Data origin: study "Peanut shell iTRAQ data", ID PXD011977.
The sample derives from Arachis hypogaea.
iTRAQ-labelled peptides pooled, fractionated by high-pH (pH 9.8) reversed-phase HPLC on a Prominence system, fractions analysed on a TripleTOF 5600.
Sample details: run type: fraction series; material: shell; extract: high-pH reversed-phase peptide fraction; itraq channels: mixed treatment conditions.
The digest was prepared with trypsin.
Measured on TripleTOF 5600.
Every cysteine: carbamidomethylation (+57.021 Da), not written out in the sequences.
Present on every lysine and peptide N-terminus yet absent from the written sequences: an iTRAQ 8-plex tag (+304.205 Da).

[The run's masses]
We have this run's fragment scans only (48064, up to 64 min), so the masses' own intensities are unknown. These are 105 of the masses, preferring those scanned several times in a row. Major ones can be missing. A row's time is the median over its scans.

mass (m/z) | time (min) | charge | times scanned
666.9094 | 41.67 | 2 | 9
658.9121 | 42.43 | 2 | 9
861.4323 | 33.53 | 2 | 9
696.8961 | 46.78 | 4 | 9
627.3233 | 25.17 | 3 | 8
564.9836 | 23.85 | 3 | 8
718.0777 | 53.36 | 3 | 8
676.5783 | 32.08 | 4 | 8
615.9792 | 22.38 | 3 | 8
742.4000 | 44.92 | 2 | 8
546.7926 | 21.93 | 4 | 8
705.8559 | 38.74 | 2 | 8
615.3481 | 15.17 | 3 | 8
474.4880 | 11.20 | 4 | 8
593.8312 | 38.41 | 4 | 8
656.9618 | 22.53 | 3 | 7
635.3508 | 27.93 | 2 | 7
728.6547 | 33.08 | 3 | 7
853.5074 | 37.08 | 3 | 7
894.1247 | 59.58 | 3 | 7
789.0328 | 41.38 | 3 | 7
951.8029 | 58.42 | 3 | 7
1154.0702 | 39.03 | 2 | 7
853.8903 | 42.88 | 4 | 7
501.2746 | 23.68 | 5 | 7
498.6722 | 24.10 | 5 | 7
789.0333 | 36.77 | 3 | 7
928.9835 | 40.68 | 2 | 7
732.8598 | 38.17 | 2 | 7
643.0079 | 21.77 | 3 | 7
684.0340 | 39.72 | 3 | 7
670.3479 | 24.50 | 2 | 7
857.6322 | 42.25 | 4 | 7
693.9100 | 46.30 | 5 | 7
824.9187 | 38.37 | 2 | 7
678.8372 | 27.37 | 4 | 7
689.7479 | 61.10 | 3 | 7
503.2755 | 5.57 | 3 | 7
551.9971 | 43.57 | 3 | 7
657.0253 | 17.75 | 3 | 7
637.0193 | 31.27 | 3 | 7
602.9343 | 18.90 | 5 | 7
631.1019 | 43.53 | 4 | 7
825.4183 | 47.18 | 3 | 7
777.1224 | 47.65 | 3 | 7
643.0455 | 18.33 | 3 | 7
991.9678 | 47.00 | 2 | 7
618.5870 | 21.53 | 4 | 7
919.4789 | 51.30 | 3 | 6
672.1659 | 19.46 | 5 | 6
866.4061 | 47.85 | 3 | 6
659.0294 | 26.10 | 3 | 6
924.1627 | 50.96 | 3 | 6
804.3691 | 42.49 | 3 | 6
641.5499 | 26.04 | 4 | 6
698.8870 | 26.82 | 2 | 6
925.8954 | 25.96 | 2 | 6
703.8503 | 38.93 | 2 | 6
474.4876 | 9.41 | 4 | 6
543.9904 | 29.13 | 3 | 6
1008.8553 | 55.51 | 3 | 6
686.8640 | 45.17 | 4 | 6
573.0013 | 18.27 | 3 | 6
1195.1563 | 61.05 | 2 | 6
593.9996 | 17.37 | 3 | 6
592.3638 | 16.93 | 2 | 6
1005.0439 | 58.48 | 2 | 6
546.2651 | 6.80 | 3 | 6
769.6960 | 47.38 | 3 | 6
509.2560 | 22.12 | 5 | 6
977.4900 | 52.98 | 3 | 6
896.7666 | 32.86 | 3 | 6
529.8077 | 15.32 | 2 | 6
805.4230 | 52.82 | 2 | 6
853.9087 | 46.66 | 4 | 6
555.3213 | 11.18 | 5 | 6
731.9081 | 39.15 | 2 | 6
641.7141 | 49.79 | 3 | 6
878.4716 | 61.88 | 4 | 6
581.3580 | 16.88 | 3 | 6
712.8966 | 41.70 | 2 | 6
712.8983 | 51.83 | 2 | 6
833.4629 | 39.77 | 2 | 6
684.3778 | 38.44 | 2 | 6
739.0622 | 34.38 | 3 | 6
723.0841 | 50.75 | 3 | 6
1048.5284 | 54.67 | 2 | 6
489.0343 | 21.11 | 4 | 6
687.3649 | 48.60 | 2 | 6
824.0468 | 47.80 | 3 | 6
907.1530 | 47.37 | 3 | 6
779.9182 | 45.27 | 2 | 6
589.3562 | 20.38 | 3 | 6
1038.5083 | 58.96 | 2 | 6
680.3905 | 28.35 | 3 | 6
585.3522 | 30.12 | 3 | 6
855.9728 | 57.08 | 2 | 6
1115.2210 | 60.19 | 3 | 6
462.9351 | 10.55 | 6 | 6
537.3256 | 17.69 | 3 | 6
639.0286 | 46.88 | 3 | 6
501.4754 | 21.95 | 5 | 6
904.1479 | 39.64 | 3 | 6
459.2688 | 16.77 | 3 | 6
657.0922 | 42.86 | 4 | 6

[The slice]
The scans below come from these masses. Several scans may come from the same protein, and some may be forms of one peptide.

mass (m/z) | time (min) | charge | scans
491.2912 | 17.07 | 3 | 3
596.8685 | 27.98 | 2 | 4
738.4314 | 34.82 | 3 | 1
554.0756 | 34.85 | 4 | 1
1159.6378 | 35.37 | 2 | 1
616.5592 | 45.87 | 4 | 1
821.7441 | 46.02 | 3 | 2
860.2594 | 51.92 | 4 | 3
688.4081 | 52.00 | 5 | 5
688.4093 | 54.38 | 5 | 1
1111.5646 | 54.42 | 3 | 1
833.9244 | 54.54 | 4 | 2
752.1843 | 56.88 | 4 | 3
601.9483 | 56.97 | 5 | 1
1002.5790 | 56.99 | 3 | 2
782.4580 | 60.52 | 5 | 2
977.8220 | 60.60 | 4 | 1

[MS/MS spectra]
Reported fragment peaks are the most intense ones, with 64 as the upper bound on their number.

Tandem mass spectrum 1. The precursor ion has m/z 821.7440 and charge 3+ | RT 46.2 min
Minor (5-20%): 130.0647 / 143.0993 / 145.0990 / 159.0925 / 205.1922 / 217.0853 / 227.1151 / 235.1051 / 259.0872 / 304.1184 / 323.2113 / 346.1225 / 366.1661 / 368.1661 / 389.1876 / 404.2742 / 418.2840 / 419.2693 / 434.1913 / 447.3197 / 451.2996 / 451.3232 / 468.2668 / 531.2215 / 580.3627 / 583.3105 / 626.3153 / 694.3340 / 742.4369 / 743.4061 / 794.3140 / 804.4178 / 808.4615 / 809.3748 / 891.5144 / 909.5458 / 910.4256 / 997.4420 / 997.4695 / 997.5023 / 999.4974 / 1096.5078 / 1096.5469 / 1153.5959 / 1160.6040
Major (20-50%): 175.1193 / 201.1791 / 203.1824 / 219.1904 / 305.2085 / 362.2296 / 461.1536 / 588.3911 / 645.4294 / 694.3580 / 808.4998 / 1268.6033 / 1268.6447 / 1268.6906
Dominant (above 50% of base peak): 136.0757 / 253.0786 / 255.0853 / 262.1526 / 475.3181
Peptide: GILGYTEDDVVSTDFLGDSR, confident
From: a variant or close relative of Glyceraldehyde-3-phosphate dehydrogenase (Ahy_B08g088981, A0A444XWG6)
Fragment ions: 175.12: y1, 262.15: y2, 434.19: y4, 694.36: y6, 809.37: y7, 910.43: y8, 997.47: y9, 1096.51: y10, 362.23: b1, 475.32: b2, 588.39: b3, 645.43: b4, 808.50: b5, 909.55: b6, 1153.60: b8, 1268.64: b9, 891.51: b6-H2O, 447.32: a2, 346.12: TED internal, 461.15: TEDD internal, 136.08: immonium Y

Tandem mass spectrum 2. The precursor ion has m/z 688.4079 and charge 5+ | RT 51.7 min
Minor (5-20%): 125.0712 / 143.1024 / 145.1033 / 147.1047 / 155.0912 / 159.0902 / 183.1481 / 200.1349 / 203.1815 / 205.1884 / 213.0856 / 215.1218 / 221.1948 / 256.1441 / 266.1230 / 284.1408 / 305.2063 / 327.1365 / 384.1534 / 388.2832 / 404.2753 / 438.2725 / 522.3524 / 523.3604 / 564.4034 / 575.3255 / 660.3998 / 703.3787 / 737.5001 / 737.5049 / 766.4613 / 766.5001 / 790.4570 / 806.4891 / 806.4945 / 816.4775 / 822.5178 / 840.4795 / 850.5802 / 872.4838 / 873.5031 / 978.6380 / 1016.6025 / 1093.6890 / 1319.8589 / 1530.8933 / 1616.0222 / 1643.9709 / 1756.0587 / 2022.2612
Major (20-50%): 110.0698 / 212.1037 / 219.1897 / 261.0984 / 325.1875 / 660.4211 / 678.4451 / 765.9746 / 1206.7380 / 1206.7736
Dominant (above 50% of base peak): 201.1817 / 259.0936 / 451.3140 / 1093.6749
Peptide: KLQDILPNIIHQLGPDNLENLK, confident
From: Nascent polypeptide-associated complex subunit beta (Ahy_A03g016874, A0A445E4V3)
Fragment ions: 451.31: y1, 564.40: y2, 678.45: y3, 575.33: y7²⁺, 737.50: b1, 850.58: b2, 978.64: b3, 1093.69: b4, 1206.77: b5, 1319.86: b6, 660.42: b6²⁺, 765.97: b8²⁺, 822.52: b9²⁺, 2022.26: b12, 790.46: y4-NH3, 1016.60: y6-H2O, 325.19: LPN internal, 384.15: GPDN internal, 438.27: ILPN internal, 110.07: immonium H

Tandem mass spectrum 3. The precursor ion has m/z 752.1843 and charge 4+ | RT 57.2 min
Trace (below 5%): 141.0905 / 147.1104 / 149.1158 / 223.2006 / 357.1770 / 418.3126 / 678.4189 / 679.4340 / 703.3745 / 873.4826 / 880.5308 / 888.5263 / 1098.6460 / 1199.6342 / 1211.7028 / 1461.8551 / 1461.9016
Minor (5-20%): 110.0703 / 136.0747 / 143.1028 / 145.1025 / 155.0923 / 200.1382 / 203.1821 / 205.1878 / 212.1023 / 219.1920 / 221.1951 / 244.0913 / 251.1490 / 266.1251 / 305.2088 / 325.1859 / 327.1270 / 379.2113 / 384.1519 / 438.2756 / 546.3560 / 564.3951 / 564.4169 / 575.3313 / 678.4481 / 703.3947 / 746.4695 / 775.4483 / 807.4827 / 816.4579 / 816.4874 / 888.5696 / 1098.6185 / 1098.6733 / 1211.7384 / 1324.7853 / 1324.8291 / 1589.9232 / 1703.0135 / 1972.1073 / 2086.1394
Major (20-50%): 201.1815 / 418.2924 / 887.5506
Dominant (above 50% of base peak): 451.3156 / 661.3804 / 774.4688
Relative to scan 2, the neutral mass is about 432.30 Da lighter. Recurring here: scan 2's y1, y2, y3 and y7²⁺. Moved by the same mass: that scan's b2 to 418.29 (b1 here), b3 to 546.36 (b2 here), b4 to 661.38 (b3 here), b5 to 774.47 (b4 here), b6 to 887.55 (b5 here).
Peptide: LQDILPNIIHQLGPDNLENLK, confident
From: Nascent polypeptide-associated complex subunit beta (Ahy_A03g016874, A0A445E4V3)
Fragment ions: 451.32: y1, 564.40: y2, 678.45: y3, 807.48: y4, 575.33: y7²⁺, 418.29: b1, 546.36: b2, 661.38: b3, 774.47: b4, 887.55: b5, 1098.65: b7, 1211.74: b8, 1324.83: b9, 1461.86: b10, 1589.92: b11, 1703.01: b12, 880.53: b13²⁺, 1972.11: b15, 2086.14: b16, 746.47: a4, 212.10: PN internal, 244.09: QD internal, 251.15: IH internal, 266.13: HQ internal, 325.19: LPN internal, 327.13: PDN internal, 357.18: QDI internal, 379.21: IHQ internal, 384.15: GPDN internal, 110.07: immonium H

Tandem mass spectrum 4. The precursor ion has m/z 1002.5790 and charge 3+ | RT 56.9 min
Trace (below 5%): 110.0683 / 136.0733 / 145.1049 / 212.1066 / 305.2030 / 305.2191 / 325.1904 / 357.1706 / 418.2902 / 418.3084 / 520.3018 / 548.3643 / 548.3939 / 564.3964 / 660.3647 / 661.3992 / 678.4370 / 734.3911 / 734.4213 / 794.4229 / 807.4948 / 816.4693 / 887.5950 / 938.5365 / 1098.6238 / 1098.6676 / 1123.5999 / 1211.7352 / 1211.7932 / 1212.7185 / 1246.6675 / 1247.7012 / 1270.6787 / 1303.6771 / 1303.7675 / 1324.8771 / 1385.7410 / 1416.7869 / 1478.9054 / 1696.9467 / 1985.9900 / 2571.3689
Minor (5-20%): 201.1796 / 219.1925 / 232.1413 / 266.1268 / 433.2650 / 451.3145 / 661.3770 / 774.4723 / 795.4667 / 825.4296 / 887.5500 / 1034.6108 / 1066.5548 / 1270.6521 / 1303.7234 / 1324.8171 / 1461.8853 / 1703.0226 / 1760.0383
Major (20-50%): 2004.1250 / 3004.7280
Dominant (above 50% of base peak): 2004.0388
Same neutral mass as scan 3, at another charge and at about the same time. Recurring here: that scan's b8, b9, b10, b12, y1, y2, y3 and y4.
Peptide: LQDILPNIIHQLGPDNLENLK, confident
From: Nascent polypeptide-associated complex subunit beta (Ahy_A03g016874, A0A445E4V3)
Fragment ions: 451.31: y1, 564.40: y2, 678.44: y3, 807.49: y4, 1034.61: y6, 1303.72: y9, 1416.79: y10, 418.29: b1, 661.38: b3, 774.47: b4, 887.55: b5, 1098.67: b7, 1211.74: b8, 1324.82: b9, 1461.89: b10, 795.47: b11²⁺, 1703.02: b12, 1760.04: b13, 2004.13: y15-H2O, 2571.37: y20-NH3

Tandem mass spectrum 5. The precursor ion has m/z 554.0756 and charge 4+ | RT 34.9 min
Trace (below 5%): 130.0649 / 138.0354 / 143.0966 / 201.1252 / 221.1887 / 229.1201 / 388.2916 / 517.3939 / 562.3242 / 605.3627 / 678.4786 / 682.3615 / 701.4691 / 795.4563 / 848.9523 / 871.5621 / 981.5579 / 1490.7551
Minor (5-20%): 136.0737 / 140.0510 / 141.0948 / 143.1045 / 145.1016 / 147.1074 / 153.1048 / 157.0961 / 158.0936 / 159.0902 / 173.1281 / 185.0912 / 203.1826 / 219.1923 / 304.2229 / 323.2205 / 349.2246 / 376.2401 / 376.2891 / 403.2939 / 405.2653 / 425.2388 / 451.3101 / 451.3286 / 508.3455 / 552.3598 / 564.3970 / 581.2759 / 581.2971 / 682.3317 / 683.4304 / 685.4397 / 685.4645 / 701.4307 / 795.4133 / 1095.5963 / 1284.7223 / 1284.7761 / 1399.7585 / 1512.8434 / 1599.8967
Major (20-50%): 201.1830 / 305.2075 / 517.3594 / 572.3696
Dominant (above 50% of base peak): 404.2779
Peptide: VLPSLN[Deamidated]GKLTGMAFR, confident
From: Glyceraldehyde-3-phosphate dehydrogenase (Ahy_B08g088981, A0A444XWG6)
Fragment ions: 581.28: y5, 682.33: y6, 795.41: y7, 1284.72: y9, 1399.76: y10, 1512.84: y11, 1599.90: y12, 848.95: y13²⁺, 404.28: b1, 517.36: b2, 158.09: y1-NH3, 605.36: y8-H2O²⁺, 683.43: b4-H2O, 701.43: b8-NH3²⁺, 376.29: a1

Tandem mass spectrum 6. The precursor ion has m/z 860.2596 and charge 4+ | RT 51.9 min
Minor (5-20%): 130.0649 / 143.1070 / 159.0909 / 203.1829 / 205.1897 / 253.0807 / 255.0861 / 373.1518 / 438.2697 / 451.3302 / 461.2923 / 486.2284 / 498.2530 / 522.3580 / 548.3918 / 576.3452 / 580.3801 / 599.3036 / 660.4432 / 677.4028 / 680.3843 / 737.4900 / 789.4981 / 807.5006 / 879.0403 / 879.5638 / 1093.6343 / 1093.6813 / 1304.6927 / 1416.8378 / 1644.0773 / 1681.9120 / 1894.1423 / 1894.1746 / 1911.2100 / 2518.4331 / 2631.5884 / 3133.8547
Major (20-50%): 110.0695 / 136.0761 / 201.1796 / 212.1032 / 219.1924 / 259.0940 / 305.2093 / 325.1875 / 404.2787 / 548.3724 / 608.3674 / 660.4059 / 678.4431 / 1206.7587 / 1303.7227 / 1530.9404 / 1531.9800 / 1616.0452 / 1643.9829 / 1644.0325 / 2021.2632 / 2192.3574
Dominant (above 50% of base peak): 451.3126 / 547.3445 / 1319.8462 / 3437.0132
The same neutral mass as scan 2, in a different charge state and at about the same time. Recurring here: scan 2's b4, b5, b6, y1 and y3.
Peptide: KLQDILPNIIHQLGPDNLENLK, confident
From: Nascent polypeptide-associated complex subunit beta (Ahy_A03g016874, A0A445E4V3)
Fragment ions: 451.31: y1, 678.44: y3, 807.50: y4, 1303.72: y9, 1681.91: y12, 1093.68: b4, 547.34: b4²⁺, 1206.76: b5, 1319.85: b6, 1530.94: b8, 1644.03: b9, 1894.17: b11, 2192.36: b14, 2518.43: b17, 325.19: LPN internal, 438.27: ILPN internal, 110.07: immonium H

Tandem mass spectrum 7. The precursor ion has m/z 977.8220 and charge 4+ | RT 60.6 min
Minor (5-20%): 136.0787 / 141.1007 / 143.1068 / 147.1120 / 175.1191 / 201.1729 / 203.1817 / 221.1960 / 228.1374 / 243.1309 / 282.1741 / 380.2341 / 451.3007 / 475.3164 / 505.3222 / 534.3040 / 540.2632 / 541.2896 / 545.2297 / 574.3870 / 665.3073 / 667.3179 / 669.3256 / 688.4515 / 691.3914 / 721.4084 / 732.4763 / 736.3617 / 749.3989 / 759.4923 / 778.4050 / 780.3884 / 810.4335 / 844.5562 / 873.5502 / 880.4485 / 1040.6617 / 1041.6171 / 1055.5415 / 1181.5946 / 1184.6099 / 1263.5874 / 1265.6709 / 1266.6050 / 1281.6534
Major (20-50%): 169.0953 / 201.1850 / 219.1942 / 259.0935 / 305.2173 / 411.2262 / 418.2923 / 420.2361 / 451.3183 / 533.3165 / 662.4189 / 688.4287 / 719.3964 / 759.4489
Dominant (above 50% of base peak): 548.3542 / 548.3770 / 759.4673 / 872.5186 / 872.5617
Peptide: IGVNAIPAIEEVNIFKDDVVIQFLNPK, probable
From: Nascent polypeptide-associated complex subunit beta (Ahy_A03g016874, A0A445E4V3)
Fragment ions: 451.32: y1, 548.38: y2, 662.42: y3, 418.29: b1, 475.32: b2, 574.39: b3, 688.43: b4, 759.47: b5, 872.56: b6, 844.56: a6, 411.23: PAIE internal, 540.26: PAIEE internal, 810.43: FKDD internal

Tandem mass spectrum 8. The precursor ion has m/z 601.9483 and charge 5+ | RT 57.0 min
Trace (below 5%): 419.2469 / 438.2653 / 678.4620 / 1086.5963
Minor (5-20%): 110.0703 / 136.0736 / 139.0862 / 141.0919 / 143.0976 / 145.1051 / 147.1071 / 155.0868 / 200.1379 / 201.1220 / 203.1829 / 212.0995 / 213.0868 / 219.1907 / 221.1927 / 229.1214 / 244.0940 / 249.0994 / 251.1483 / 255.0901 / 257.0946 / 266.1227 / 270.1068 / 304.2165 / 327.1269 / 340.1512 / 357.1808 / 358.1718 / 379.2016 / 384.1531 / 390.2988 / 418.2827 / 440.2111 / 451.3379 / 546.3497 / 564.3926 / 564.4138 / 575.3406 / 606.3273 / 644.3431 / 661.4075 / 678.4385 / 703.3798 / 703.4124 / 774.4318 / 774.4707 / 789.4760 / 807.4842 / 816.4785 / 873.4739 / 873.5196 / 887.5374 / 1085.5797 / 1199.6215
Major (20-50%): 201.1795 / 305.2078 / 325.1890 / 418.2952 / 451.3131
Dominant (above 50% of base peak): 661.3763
Same neutral mass as scan 3, at another charge and at about the same time. Shared peaks include that scan's b2, b3, b4, b5, y1, y2, y3 and y4.
Peptide: LQDILPNIIHQLGPDNLENLK, probable
From: Nascent polypeptide-associated complex subunit beta (Ahy_A03g016874, A0A445E4V3)
Fragment ions: 451.31: y1, 564.39: y2, 678.44: y3, 807.48: y4, 418.30: b1, 546.35: b2, 661.38: b3, 774.47: b4, 887.54: b5, 661.41: y3-NH3, 789.48: y4-H2O, 644.34: b3-NH3, 390.30: a1, 270.11: GPD internal, 327.13: PDN internal, 438.27: ILPN internal, 440.21: PDNL internal, 703.38: PNIIHQ internal, 110.07: immonium H, 305.21: cleaved tag

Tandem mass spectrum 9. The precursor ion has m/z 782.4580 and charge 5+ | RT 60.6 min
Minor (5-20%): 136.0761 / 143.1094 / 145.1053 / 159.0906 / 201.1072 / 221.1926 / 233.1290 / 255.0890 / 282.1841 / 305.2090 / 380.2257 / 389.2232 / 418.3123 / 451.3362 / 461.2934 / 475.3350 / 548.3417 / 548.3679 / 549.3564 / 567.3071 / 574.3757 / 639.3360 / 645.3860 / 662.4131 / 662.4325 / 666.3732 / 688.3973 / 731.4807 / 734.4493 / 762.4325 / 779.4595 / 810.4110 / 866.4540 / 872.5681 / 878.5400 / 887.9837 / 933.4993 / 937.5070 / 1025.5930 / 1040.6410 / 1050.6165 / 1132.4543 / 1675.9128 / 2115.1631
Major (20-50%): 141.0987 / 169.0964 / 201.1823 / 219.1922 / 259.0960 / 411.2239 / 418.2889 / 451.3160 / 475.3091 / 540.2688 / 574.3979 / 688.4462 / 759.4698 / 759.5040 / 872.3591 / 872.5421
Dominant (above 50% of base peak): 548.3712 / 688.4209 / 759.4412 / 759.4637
The same neutral mass as scan 7, at another charge and at about the same time. The peaks in common include scan 7's b2, b3, b4, b5, b6, y1, y2 and y3.
Peptide: IGVNAIPAIEEVNIFKDDVVIQFLNPK, probable
From: Nascent polypeptide-associated complex subunit beta (Ahy_A03g016874, A0A445E4V3)
Fragment ions: 451.32: y1, 548.37: y2, 662.41: y3, 1050.62: y6, 418.29: b1, 475.31: b2, 574.38: b3, 688.42: b4, 759.46: b5, 872.54: b6, 1040.64: b8, 645.39: y3-NH3, 411.22: PAIE internal, 305.21: cleaved tag

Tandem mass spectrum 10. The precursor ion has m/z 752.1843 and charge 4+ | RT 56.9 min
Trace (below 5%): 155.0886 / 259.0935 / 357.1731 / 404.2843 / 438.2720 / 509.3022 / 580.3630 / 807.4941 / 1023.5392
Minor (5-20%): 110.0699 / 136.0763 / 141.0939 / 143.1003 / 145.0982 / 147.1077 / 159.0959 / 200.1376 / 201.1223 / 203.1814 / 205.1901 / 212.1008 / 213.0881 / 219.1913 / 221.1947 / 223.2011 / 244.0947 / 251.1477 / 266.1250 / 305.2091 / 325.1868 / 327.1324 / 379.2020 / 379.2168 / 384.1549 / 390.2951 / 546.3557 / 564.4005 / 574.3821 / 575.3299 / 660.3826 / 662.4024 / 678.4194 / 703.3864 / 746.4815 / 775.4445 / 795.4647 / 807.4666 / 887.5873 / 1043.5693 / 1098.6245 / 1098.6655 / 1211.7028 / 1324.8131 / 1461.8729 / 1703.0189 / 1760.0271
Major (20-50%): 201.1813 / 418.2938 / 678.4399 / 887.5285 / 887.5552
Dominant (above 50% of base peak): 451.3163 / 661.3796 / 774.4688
The same precursor as scan 3 and at about the same time. The peaks in common include that scan's b9, b10, b12, y1, y2, y3, y4 and y7²⁺.
Peptide: LQDILPNIIHQLGPDNLENLK, confident
From: Nascent polypeptide-associated complex subunit beta (Ahy_A03g016874, A0A445E4V3)
Fragment ions: 451.32: y1, 564.40: y2, 678.44: y3, 807.49: y4, 575.33: y7²⁺, 418.29: b1, 546.36: b2, 661.38: b3, 774.47: b4, 887.56: b5, 1098.67: b7, 1324.81: b9, 1461.87: b10, 795.46: b11²⁺, 1703.02: b12, 1760.03: b13, 1043.57: b16²⁺, 509.30: y6-NH3²⁺, 390.30: a1, 212.10: PN internal, 213.09: PD internal, 244.09: QD internal, 251.15: IH internal, 266.13: HQ internal, 325.19: LPN internal, 327.13: PDN internal, 438.27: ILPN internal, 703.39: PNIIHQ internal, 110.07: immonium H

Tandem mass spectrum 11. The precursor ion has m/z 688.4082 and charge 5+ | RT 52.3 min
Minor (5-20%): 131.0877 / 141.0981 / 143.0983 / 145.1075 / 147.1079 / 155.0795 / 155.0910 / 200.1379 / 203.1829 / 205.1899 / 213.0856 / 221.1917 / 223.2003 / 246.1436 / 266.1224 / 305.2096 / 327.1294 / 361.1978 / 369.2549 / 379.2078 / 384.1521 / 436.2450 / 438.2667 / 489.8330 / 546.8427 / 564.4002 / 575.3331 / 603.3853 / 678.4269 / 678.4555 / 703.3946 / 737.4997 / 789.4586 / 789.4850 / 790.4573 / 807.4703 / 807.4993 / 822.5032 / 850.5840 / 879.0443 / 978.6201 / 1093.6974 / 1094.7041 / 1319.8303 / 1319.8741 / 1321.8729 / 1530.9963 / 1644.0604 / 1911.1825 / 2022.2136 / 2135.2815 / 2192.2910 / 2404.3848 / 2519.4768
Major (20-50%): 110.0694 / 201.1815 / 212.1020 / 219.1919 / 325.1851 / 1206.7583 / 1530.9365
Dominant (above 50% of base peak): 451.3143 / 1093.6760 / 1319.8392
Same precursor as scan 2. The peaks in common include that scan's b4, b5, b6, b9²⁺, y1, y2, y3 and y7²⁺.
Peptide: KLQDILPNIIHQLGPDNLENLK, confident
From: Nascent polypeptide-associated complex subunit beta (Ahy_A03g016874, A0A445E4V3)
Fragment ions: 451.31: y1, 564.40: y2, 678.46: y3, 807.50: y4, 575.33: y7²⁺, 737.50: b1, 369.25: b1²⁺, 850.58: b2, 489.83: b3²⁺, 1093.68: b4, 1206.76: b5, 1319.84: b6, 1530.94: b8, 1644.06: b9, 822.50: b9²⁺, 879.04: b10²⁺, 2022.21: b12, 2135.28: b13, 2192.29: b14, 2404.38: b16, 789.49: y4-H2O, 790.46: y4-NH3, 155.08: GP internal, 212.10: PN internal, 213.09: PD internal, 266.12: HQ internal, 325.19: LPN internal, 327.13: PDN internal, 379.21: IHQ internal, 438.27: ILPN internal, 110.07: immonium H, 305.21: cleaved tag

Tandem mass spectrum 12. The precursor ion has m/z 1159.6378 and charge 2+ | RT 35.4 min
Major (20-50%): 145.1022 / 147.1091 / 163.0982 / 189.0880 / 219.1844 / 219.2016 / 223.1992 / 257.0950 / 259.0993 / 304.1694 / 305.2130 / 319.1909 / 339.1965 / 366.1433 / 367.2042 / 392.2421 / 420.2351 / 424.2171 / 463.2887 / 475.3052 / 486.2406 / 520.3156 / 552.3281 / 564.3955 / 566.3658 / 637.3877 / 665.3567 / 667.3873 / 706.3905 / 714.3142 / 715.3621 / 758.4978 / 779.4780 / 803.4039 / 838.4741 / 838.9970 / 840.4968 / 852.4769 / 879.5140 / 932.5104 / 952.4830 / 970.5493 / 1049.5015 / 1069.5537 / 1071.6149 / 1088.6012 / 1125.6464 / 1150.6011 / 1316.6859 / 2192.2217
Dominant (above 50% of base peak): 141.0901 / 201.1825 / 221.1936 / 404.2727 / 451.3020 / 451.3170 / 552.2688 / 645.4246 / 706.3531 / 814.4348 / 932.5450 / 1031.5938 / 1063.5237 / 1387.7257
Peptide: SAGADIIVESTGVFTDK, confident
From: Glyceraldehyde-3-phosphate dehydrogenase (Ahy_B08g088981, A0A444XWG6)
Fragment ions: 451.32: y1, 667.39: y3, 970.55: y6, 1071.61: y7, 392.24: b1, 463.29: b2, 932.55: b7, 1031.59: b8, 1387.73: b12-H2O, 305.21: cleaved tag

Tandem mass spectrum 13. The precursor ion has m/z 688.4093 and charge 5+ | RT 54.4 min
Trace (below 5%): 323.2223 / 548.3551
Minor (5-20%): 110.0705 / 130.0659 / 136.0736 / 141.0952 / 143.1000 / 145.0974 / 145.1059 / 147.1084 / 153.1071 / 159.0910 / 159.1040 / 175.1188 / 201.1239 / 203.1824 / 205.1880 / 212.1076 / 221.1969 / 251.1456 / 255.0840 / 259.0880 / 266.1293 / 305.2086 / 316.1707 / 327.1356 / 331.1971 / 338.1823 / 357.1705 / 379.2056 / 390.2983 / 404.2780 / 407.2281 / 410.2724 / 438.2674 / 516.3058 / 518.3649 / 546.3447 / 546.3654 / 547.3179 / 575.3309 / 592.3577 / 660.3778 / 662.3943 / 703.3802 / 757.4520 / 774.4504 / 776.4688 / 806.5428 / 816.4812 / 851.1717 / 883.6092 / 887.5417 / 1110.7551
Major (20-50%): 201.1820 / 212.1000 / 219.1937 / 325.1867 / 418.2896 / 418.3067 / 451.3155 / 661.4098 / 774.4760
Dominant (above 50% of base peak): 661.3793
Compared with scan 4, the neutral mass is about 432.29 Da heavier. The peaks in common include scan 4's b1, b3, b4, b5 and y1. Moved by the same mass: scan 4's y3 to 1110.76 (y4 here).
Peptide: LQDILPNIIHQLGPDNLENLKK, probable
From: Nascent polypeptide-associated complex subunit beta (Ahy_A03g016874, A0A445E4V3)
Fragment ions: 451.32: y1, 883.61: y2, 1110.76: y4, 851.17: y17³⁺, 418.29: b1, 546.37: b2, 661.38: b3, 774.48: b4, 887.54: b5, 757.45: b4-NH3, 390.30: a1, 518.36: a2, 325.19: LPN internal, 379.21: IHQ internal, 438.27: ILPN internal, 575.33: PNIIH internal, 110.07: immonium H, 305.21: cleaved tag

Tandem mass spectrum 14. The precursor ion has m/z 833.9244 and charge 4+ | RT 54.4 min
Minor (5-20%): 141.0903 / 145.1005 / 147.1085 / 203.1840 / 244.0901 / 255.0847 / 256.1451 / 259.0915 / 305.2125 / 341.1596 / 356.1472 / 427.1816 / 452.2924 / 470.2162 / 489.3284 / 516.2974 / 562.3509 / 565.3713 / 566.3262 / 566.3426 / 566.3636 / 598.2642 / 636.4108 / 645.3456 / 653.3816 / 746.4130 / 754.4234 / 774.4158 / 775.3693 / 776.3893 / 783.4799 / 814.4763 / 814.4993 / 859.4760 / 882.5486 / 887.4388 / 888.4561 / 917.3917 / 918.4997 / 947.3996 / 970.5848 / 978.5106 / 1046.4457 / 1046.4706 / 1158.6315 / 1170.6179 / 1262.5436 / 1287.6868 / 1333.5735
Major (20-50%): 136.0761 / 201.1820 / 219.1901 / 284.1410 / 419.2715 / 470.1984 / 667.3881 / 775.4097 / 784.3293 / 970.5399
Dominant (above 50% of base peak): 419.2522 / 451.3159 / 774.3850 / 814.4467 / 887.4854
Peptide: NPEEIPWGEAGADYVIESTGVFTDK, confident
From: a variant or close relative of Glyceraldehyde-3-phosphate dehydrogenase (Ahy_B08g088981, A0A444XWG6)
Fragment ions: 451.32: y1, 566.34: y2, 667.39: y3, 814.45: y4, 970.54: y6, 1158.63: y8, 1287.69: y9, 419.25: b1, 516.30: b2, 645.35: b3, 774.39: b4, 887.49: b5, 1170.62: b7, 859.48: a5, 244.09: GAD internal, 259.09: EE internal, 341.16: PWG internal, 470.20: PWGE internal, 136.08: immonium Y, 305.21: cleaved tag

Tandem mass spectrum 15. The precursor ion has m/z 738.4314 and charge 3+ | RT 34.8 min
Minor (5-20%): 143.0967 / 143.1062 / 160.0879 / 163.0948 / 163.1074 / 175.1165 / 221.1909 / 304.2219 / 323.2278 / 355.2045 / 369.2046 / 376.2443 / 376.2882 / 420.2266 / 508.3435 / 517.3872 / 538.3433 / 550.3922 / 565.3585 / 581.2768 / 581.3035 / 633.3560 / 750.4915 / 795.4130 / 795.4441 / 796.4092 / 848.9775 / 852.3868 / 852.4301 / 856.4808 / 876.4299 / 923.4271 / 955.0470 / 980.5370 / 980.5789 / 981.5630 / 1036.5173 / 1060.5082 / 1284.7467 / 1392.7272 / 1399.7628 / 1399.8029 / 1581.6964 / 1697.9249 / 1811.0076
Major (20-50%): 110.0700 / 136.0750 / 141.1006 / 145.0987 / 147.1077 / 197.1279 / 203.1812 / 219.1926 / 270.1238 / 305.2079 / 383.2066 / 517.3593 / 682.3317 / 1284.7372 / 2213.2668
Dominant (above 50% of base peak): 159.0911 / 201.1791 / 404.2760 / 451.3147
Same neutral mass as scan 5, in a different charge state and at about the same time. Shared peaks include that scan's b1, b2, y5, y6, y7, y9 and y10.
Peptide: VLPSLN[Deamidated]GKLTGMAFR, confident
From: Glyceraldehyde-3-phosphate dehydrogenase (Ahy_B08g088981, A0A444XWG6)
Fragment ions: 175.12: y1, 581.28: y5, 682.33: y6, 795.41: y7, 1284.74: y9, 1399.76: y10, 848.98: y13²⁺, 404.28: b1, 517.36: b2, 376.29: a1, 2213.27: p, 305.21: cleaved tag

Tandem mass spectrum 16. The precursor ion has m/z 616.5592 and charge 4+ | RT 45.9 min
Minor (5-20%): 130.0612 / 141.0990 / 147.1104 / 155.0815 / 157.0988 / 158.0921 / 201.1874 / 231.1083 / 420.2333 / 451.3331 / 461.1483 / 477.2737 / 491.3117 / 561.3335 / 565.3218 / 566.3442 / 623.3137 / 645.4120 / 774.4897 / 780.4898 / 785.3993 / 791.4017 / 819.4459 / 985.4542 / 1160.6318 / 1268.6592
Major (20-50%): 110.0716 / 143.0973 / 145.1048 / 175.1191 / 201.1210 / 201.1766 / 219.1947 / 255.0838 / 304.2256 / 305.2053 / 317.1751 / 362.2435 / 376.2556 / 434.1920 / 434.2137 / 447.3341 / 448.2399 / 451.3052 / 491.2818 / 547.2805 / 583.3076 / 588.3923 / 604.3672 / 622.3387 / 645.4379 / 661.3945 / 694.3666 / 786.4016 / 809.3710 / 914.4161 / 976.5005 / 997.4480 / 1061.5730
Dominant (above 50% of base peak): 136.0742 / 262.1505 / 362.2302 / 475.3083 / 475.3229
The same neutral mass as scan 1, at another charge and at about the same time. Recurring here: scan 1's b1, b2, b3, y1, y2, y4, y7 and y9.
Peptide: GILGYTEDDVVSTDFLGDSR, confident
From: a variant or close relative of Glyceraldehyde-3-phosphate dehydrogenase (Ahy_B08g088981, A0A444XWG6)
Fragment ions: 175.12: y1, 262.15: y2, 434.19: y4, 547.28: y5, 809.37: y7, 997.45: y9, 362.23: b1, 475.32: b2, 588.39: b3, 645.41: b4, 158.09: y1-NH3, 461.15: TEDD internal, 136.07: immonium Y

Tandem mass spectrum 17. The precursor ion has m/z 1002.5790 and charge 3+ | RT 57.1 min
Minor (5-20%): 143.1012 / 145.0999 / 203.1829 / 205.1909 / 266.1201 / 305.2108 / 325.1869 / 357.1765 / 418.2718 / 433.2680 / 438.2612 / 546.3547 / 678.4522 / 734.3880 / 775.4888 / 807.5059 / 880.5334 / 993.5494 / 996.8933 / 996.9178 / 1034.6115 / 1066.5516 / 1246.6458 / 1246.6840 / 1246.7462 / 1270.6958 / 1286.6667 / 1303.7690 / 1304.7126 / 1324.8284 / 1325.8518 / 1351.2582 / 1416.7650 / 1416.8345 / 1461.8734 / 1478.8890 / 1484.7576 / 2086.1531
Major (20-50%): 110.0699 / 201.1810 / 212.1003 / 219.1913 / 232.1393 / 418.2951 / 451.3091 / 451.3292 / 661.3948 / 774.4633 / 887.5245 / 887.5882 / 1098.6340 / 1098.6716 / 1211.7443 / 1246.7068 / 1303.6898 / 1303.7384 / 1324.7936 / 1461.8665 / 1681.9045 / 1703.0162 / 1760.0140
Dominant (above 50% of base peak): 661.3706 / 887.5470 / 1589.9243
Same precursor as scan 4 and at about the same time. Shared peaks include that scan's b8, b9, b10, b12, b13, y3, y6 and y9.
Peptide: LQDILPNIIHQLGPDNLENLK, confident
From: Nascent polypeptide-associated complex subunit beta (Ahy_A03g016874, A0A445E4V3)
Fragment ions: 678.45: y3, 1034.61: y6, 1246.68: y8, 1303.74: y9, 1681.90: y12, 418.30: b1, 546.35: b2, 661.37: b3, 774.46: b4, 887.55: b5, 1098.63: b7, 1211.74: b8, 1324.83: b9, 1461.87: b10, 1589.92: b11, 1703.02: b12, 1760.01: b13, 880.53: b13²⁺, 2086.15: b16, 1286.67: y9-NH3, 996.89: p-NH3³⁺, 212.10: PN internal, 325.19: LPN internal, 357.18: QDI internal, 110.07: immonium H, 305.21: cleaved tag

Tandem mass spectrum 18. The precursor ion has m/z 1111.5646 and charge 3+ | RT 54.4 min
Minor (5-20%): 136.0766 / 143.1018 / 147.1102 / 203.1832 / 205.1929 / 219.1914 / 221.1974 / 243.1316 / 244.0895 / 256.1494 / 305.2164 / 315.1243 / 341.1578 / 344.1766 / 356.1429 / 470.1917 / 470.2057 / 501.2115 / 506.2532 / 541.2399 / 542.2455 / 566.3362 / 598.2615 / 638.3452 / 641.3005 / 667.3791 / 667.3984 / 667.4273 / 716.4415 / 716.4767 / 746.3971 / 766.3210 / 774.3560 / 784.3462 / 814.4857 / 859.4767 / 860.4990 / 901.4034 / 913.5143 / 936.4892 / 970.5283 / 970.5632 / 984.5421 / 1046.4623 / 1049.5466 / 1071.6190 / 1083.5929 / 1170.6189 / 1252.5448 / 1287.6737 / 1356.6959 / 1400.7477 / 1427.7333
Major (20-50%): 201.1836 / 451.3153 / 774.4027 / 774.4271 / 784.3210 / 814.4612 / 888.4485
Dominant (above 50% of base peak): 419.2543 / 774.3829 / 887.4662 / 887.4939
Same neutral mass as scan 14, at another charge and at about the same time. Recurring here: scan 14's b4, b5, b7, y1, y2, y3, y4 and y9.
Peptide: NPEEIPWGEAGADYVIESTGVFTDK, confident
From: a variant or close relative of Glyceraldehyde-3-phosphate dehydrogenase (Ahy_B08g088981, A0A444XWG6)
Fragment ions: 451.32: y1, 566.34: y2, 667.40: y3, 814.46: y4, 913.51: y5, 970.56: y6, 1071.62: y7, 1287.67: y9, 1400.75: y10, 419.25: b1, 774.40: b4, 887.47: b5, 984.54: b6, 1170.62: b7, 1356.70: b9, 1427.73: b10, 746.40: a4, 470.21: PWGE internal, 541.24: PWGEA internal, 598.26: PWGEAG internal, 136.08: immonium Y, 305.22: cleaved tag

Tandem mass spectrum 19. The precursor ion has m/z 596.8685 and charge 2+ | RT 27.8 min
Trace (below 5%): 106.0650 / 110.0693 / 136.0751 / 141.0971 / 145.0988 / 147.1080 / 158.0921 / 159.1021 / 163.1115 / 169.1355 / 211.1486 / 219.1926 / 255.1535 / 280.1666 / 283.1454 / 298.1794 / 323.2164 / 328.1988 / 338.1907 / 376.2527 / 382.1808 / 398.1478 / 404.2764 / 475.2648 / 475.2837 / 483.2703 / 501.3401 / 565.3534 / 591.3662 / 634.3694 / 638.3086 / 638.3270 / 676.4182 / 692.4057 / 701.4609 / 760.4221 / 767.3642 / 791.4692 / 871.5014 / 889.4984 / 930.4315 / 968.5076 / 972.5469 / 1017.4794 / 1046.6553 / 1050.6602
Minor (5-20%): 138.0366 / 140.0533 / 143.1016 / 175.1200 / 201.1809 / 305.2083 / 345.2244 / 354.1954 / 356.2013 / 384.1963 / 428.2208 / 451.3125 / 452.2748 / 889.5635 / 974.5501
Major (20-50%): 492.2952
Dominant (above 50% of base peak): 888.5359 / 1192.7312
Peptide: PVTVFGIR, confident
From: Glyceraldehyde-3-phosphate dehydrogenase (Ahy_B08g088981, A0A444XWG6)
Fragment ions: 175.12: y1, 345.22: y3, 492.30: y4, 591.37: y5, 692.41: y6, 791.47: y7, 501.34: b2, 701.46: b4, 158.09: y1-NH3, 328.20: y3-NH3, 475.26: y4-NH3, 338.19: y6-NH3²⁺

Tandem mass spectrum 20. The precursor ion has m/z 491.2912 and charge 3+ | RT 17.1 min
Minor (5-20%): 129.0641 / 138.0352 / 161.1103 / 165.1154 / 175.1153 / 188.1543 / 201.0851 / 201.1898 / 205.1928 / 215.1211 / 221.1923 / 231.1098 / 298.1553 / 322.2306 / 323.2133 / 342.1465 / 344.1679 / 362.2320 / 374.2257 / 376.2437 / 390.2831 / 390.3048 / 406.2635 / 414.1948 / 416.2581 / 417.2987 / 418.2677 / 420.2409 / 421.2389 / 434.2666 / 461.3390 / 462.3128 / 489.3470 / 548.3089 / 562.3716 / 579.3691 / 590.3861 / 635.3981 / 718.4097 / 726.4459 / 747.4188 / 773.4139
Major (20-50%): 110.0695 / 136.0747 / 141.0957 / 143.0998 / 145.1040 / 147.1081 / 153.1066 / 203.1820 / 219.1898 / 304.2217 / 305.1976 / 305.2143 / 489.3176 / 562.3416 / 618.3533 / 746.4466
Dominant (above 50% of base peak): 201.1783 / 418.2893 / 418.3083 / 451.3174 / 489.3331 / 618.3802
Peptide: LAEQFQK, confident
From: Nascent polypeptide-associated complex subunit beta (Ahy_A03g016874, A0A445E4V3)
Fragment ions: 451.32: y1, 579.37: y2, 726.45: y3, 418.29: b1, 489.33: b2, 618.38: b3, 746.45: b4, 562.34: y2-NH3, 390.30: a1, 461.34: a2, 590.39: a3, 305.21: cleaved tag

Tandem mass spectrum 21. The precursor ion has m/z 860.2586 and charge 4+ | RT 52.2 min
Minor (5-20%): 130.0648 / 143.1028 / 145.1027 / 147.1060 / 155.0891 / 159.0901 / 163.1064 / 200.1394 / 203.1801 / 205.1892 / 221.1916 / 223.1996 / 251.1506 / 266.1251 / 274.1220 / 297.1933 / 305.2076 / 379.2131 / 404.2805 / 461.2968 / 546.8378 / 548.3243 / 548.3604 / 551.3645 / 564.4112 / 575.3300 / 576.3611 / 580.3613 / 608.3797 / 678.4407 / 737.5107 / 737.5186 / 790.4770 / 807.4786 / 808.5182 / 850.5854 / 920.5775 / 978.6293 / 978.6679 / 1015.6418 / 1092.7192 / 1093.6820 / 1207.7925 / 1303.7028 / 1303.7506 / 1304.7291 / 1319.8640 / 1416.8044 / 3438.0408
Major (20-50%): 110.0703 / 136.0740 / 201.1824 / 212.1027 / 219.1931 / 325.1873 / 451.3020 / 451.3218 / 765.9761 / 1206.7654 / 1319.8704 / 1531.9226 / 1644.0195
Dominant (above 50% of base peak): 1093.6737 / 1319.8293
The same neutral mass as scan 11, at another charge and at about the same time. The peaks in common include scan 11's b2, b4, b5, b6, y1, y2, y3 and y7²⁺.
Peptide: KLQDILPNIIHQLGPDNLENLK, confident
From: Nascent polypeptide-associated complex subunit beta (Ahy_A03g016874, A0A445E4V3)
Fragment ions: 451.32: y1, 564.41: y2, 678.44: y3, 807.48: y4, 920.58: y5, 575.33: y7²⁺, 1303.70: y9, 1416.80: y10, 737.51: b1, 850.59: b2, 978.67: b3, 1093.68: b4, 1206.77: b5, 1319.86: b6, 765.98: b8²⁺, 1644.02: b9, 790.48: y4-NH3, 3438.04: p, 325.19: LPN internal, 110.07: immonium H

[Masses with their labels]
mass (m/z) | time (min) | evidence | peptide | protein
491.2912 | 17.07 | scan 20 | LAEQFQK | Nascent polypeptide-associated complex subunit beta (A0A445E4V3)
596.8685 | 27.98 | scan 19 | PVTVFGIR | Glyceraldehyde-3-phosphate dehydrogenase (A0A444XWG6)
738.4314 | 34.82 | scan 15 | VLPSLN[Deamidated]GKLTGMAFR | Glyceraldehyde-3-phosphate dehydrogenase (A0A444XWG6)
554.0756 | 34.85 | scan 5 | VLPSLN[Deamidated]GKLTGMAFR | Glyceraldehyde-3-phosphate dehydrogenase (A0A444XWG6)
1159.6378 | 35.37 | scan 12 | SAGADIIVESTGVFTDK | Glyceraldehyde-3-phosphate dehydrogenase (A0A444XWG6)
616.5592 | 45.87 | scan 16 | GILGYTEDDVVSTDFLGDSR | a variant or close relative of Glyceraldehyde-3-phosphate dehydrogenase (A0A444XWG6)
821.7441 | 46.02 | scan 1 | GILGYTEDDVVSTDFLGDSR | a variant or close relative of Glyceraldehyde-3-phosphate dehydrogenase (A0A444XWG6)
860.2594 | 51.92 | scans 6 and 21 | KLQDILPNIIHQLGPDNLENLK | Nascent polypeptide-associated complex subunit beta (A0A445E4V3)
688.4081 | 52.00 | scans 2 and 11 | KLQDILPNIIHQLGPDNLENLK | Nascent polypeptide-associated complex subunit beta (A0A445E4V3)
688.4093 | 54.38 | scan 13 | LQDILPNIIHQLGPDNLENLKK | Nascent polypeptide-associated complex subunit beta (A0A445E4V3)
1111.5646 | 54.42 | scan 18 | NPEEIPWGEAGADYVIESTGVFTDK | a variant or close relative of Glyceraldehyde-3-phosphate dehydrogenase (A0A444XWG6)
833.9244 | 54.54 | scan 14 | NPEEIPWGEAGADYVIESTGVFTDK | a variant or close relative of Glyceraldehyde-3-phosphate dehydrogenase (A0A444XWG6)
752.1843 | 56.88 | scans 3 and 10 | LQDILPNIIHQLGPDNLENLK | Nascent polypeptide-associated complex subunit beta (A0A445E4V3)
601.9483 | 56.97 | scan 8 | LQDILPNIIHQLGPDNLENLK | Nascent polypeptide-associated complex subunit beta (A0A445E4V3)
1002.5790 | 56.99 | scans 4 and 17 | LQDILPNIIHQLGPDNLENLK | Nascent polypeptide-associated complex subunit beta (A0A445E4V3)
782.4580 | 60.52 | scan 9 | IGVNAIPAIEEVNIFKDDVVIQFLNPK | Nascent polypeptide-associated complex subunit beta (A0A445E4V3)
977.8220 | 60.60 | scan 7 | IGVNAIPAIEEVNIFKDDVVIQFLNPK | Nascent polypeptide-associated complex subunit beta (A0A445E4V3)

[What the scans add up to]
- Scans 1, 5, 12, 14, 15, 16, 18 and 19: 5 peptides of Glyceraldehyde-3-phosphate dehydrogenase (Ahy_B08g088981, A0A444XWG6) or of its close relatives.
- Scans 2, 3, 4, 6, 7, 8, 9, 10, 11, 13, 17, 20 and 21: 5 peptides of Nascent polypeptide-associated complex subunit beta (Ahy_A03g016874, A0A445E4V3). These scans cover residues 46-72 and 92-121 of its 159 residues.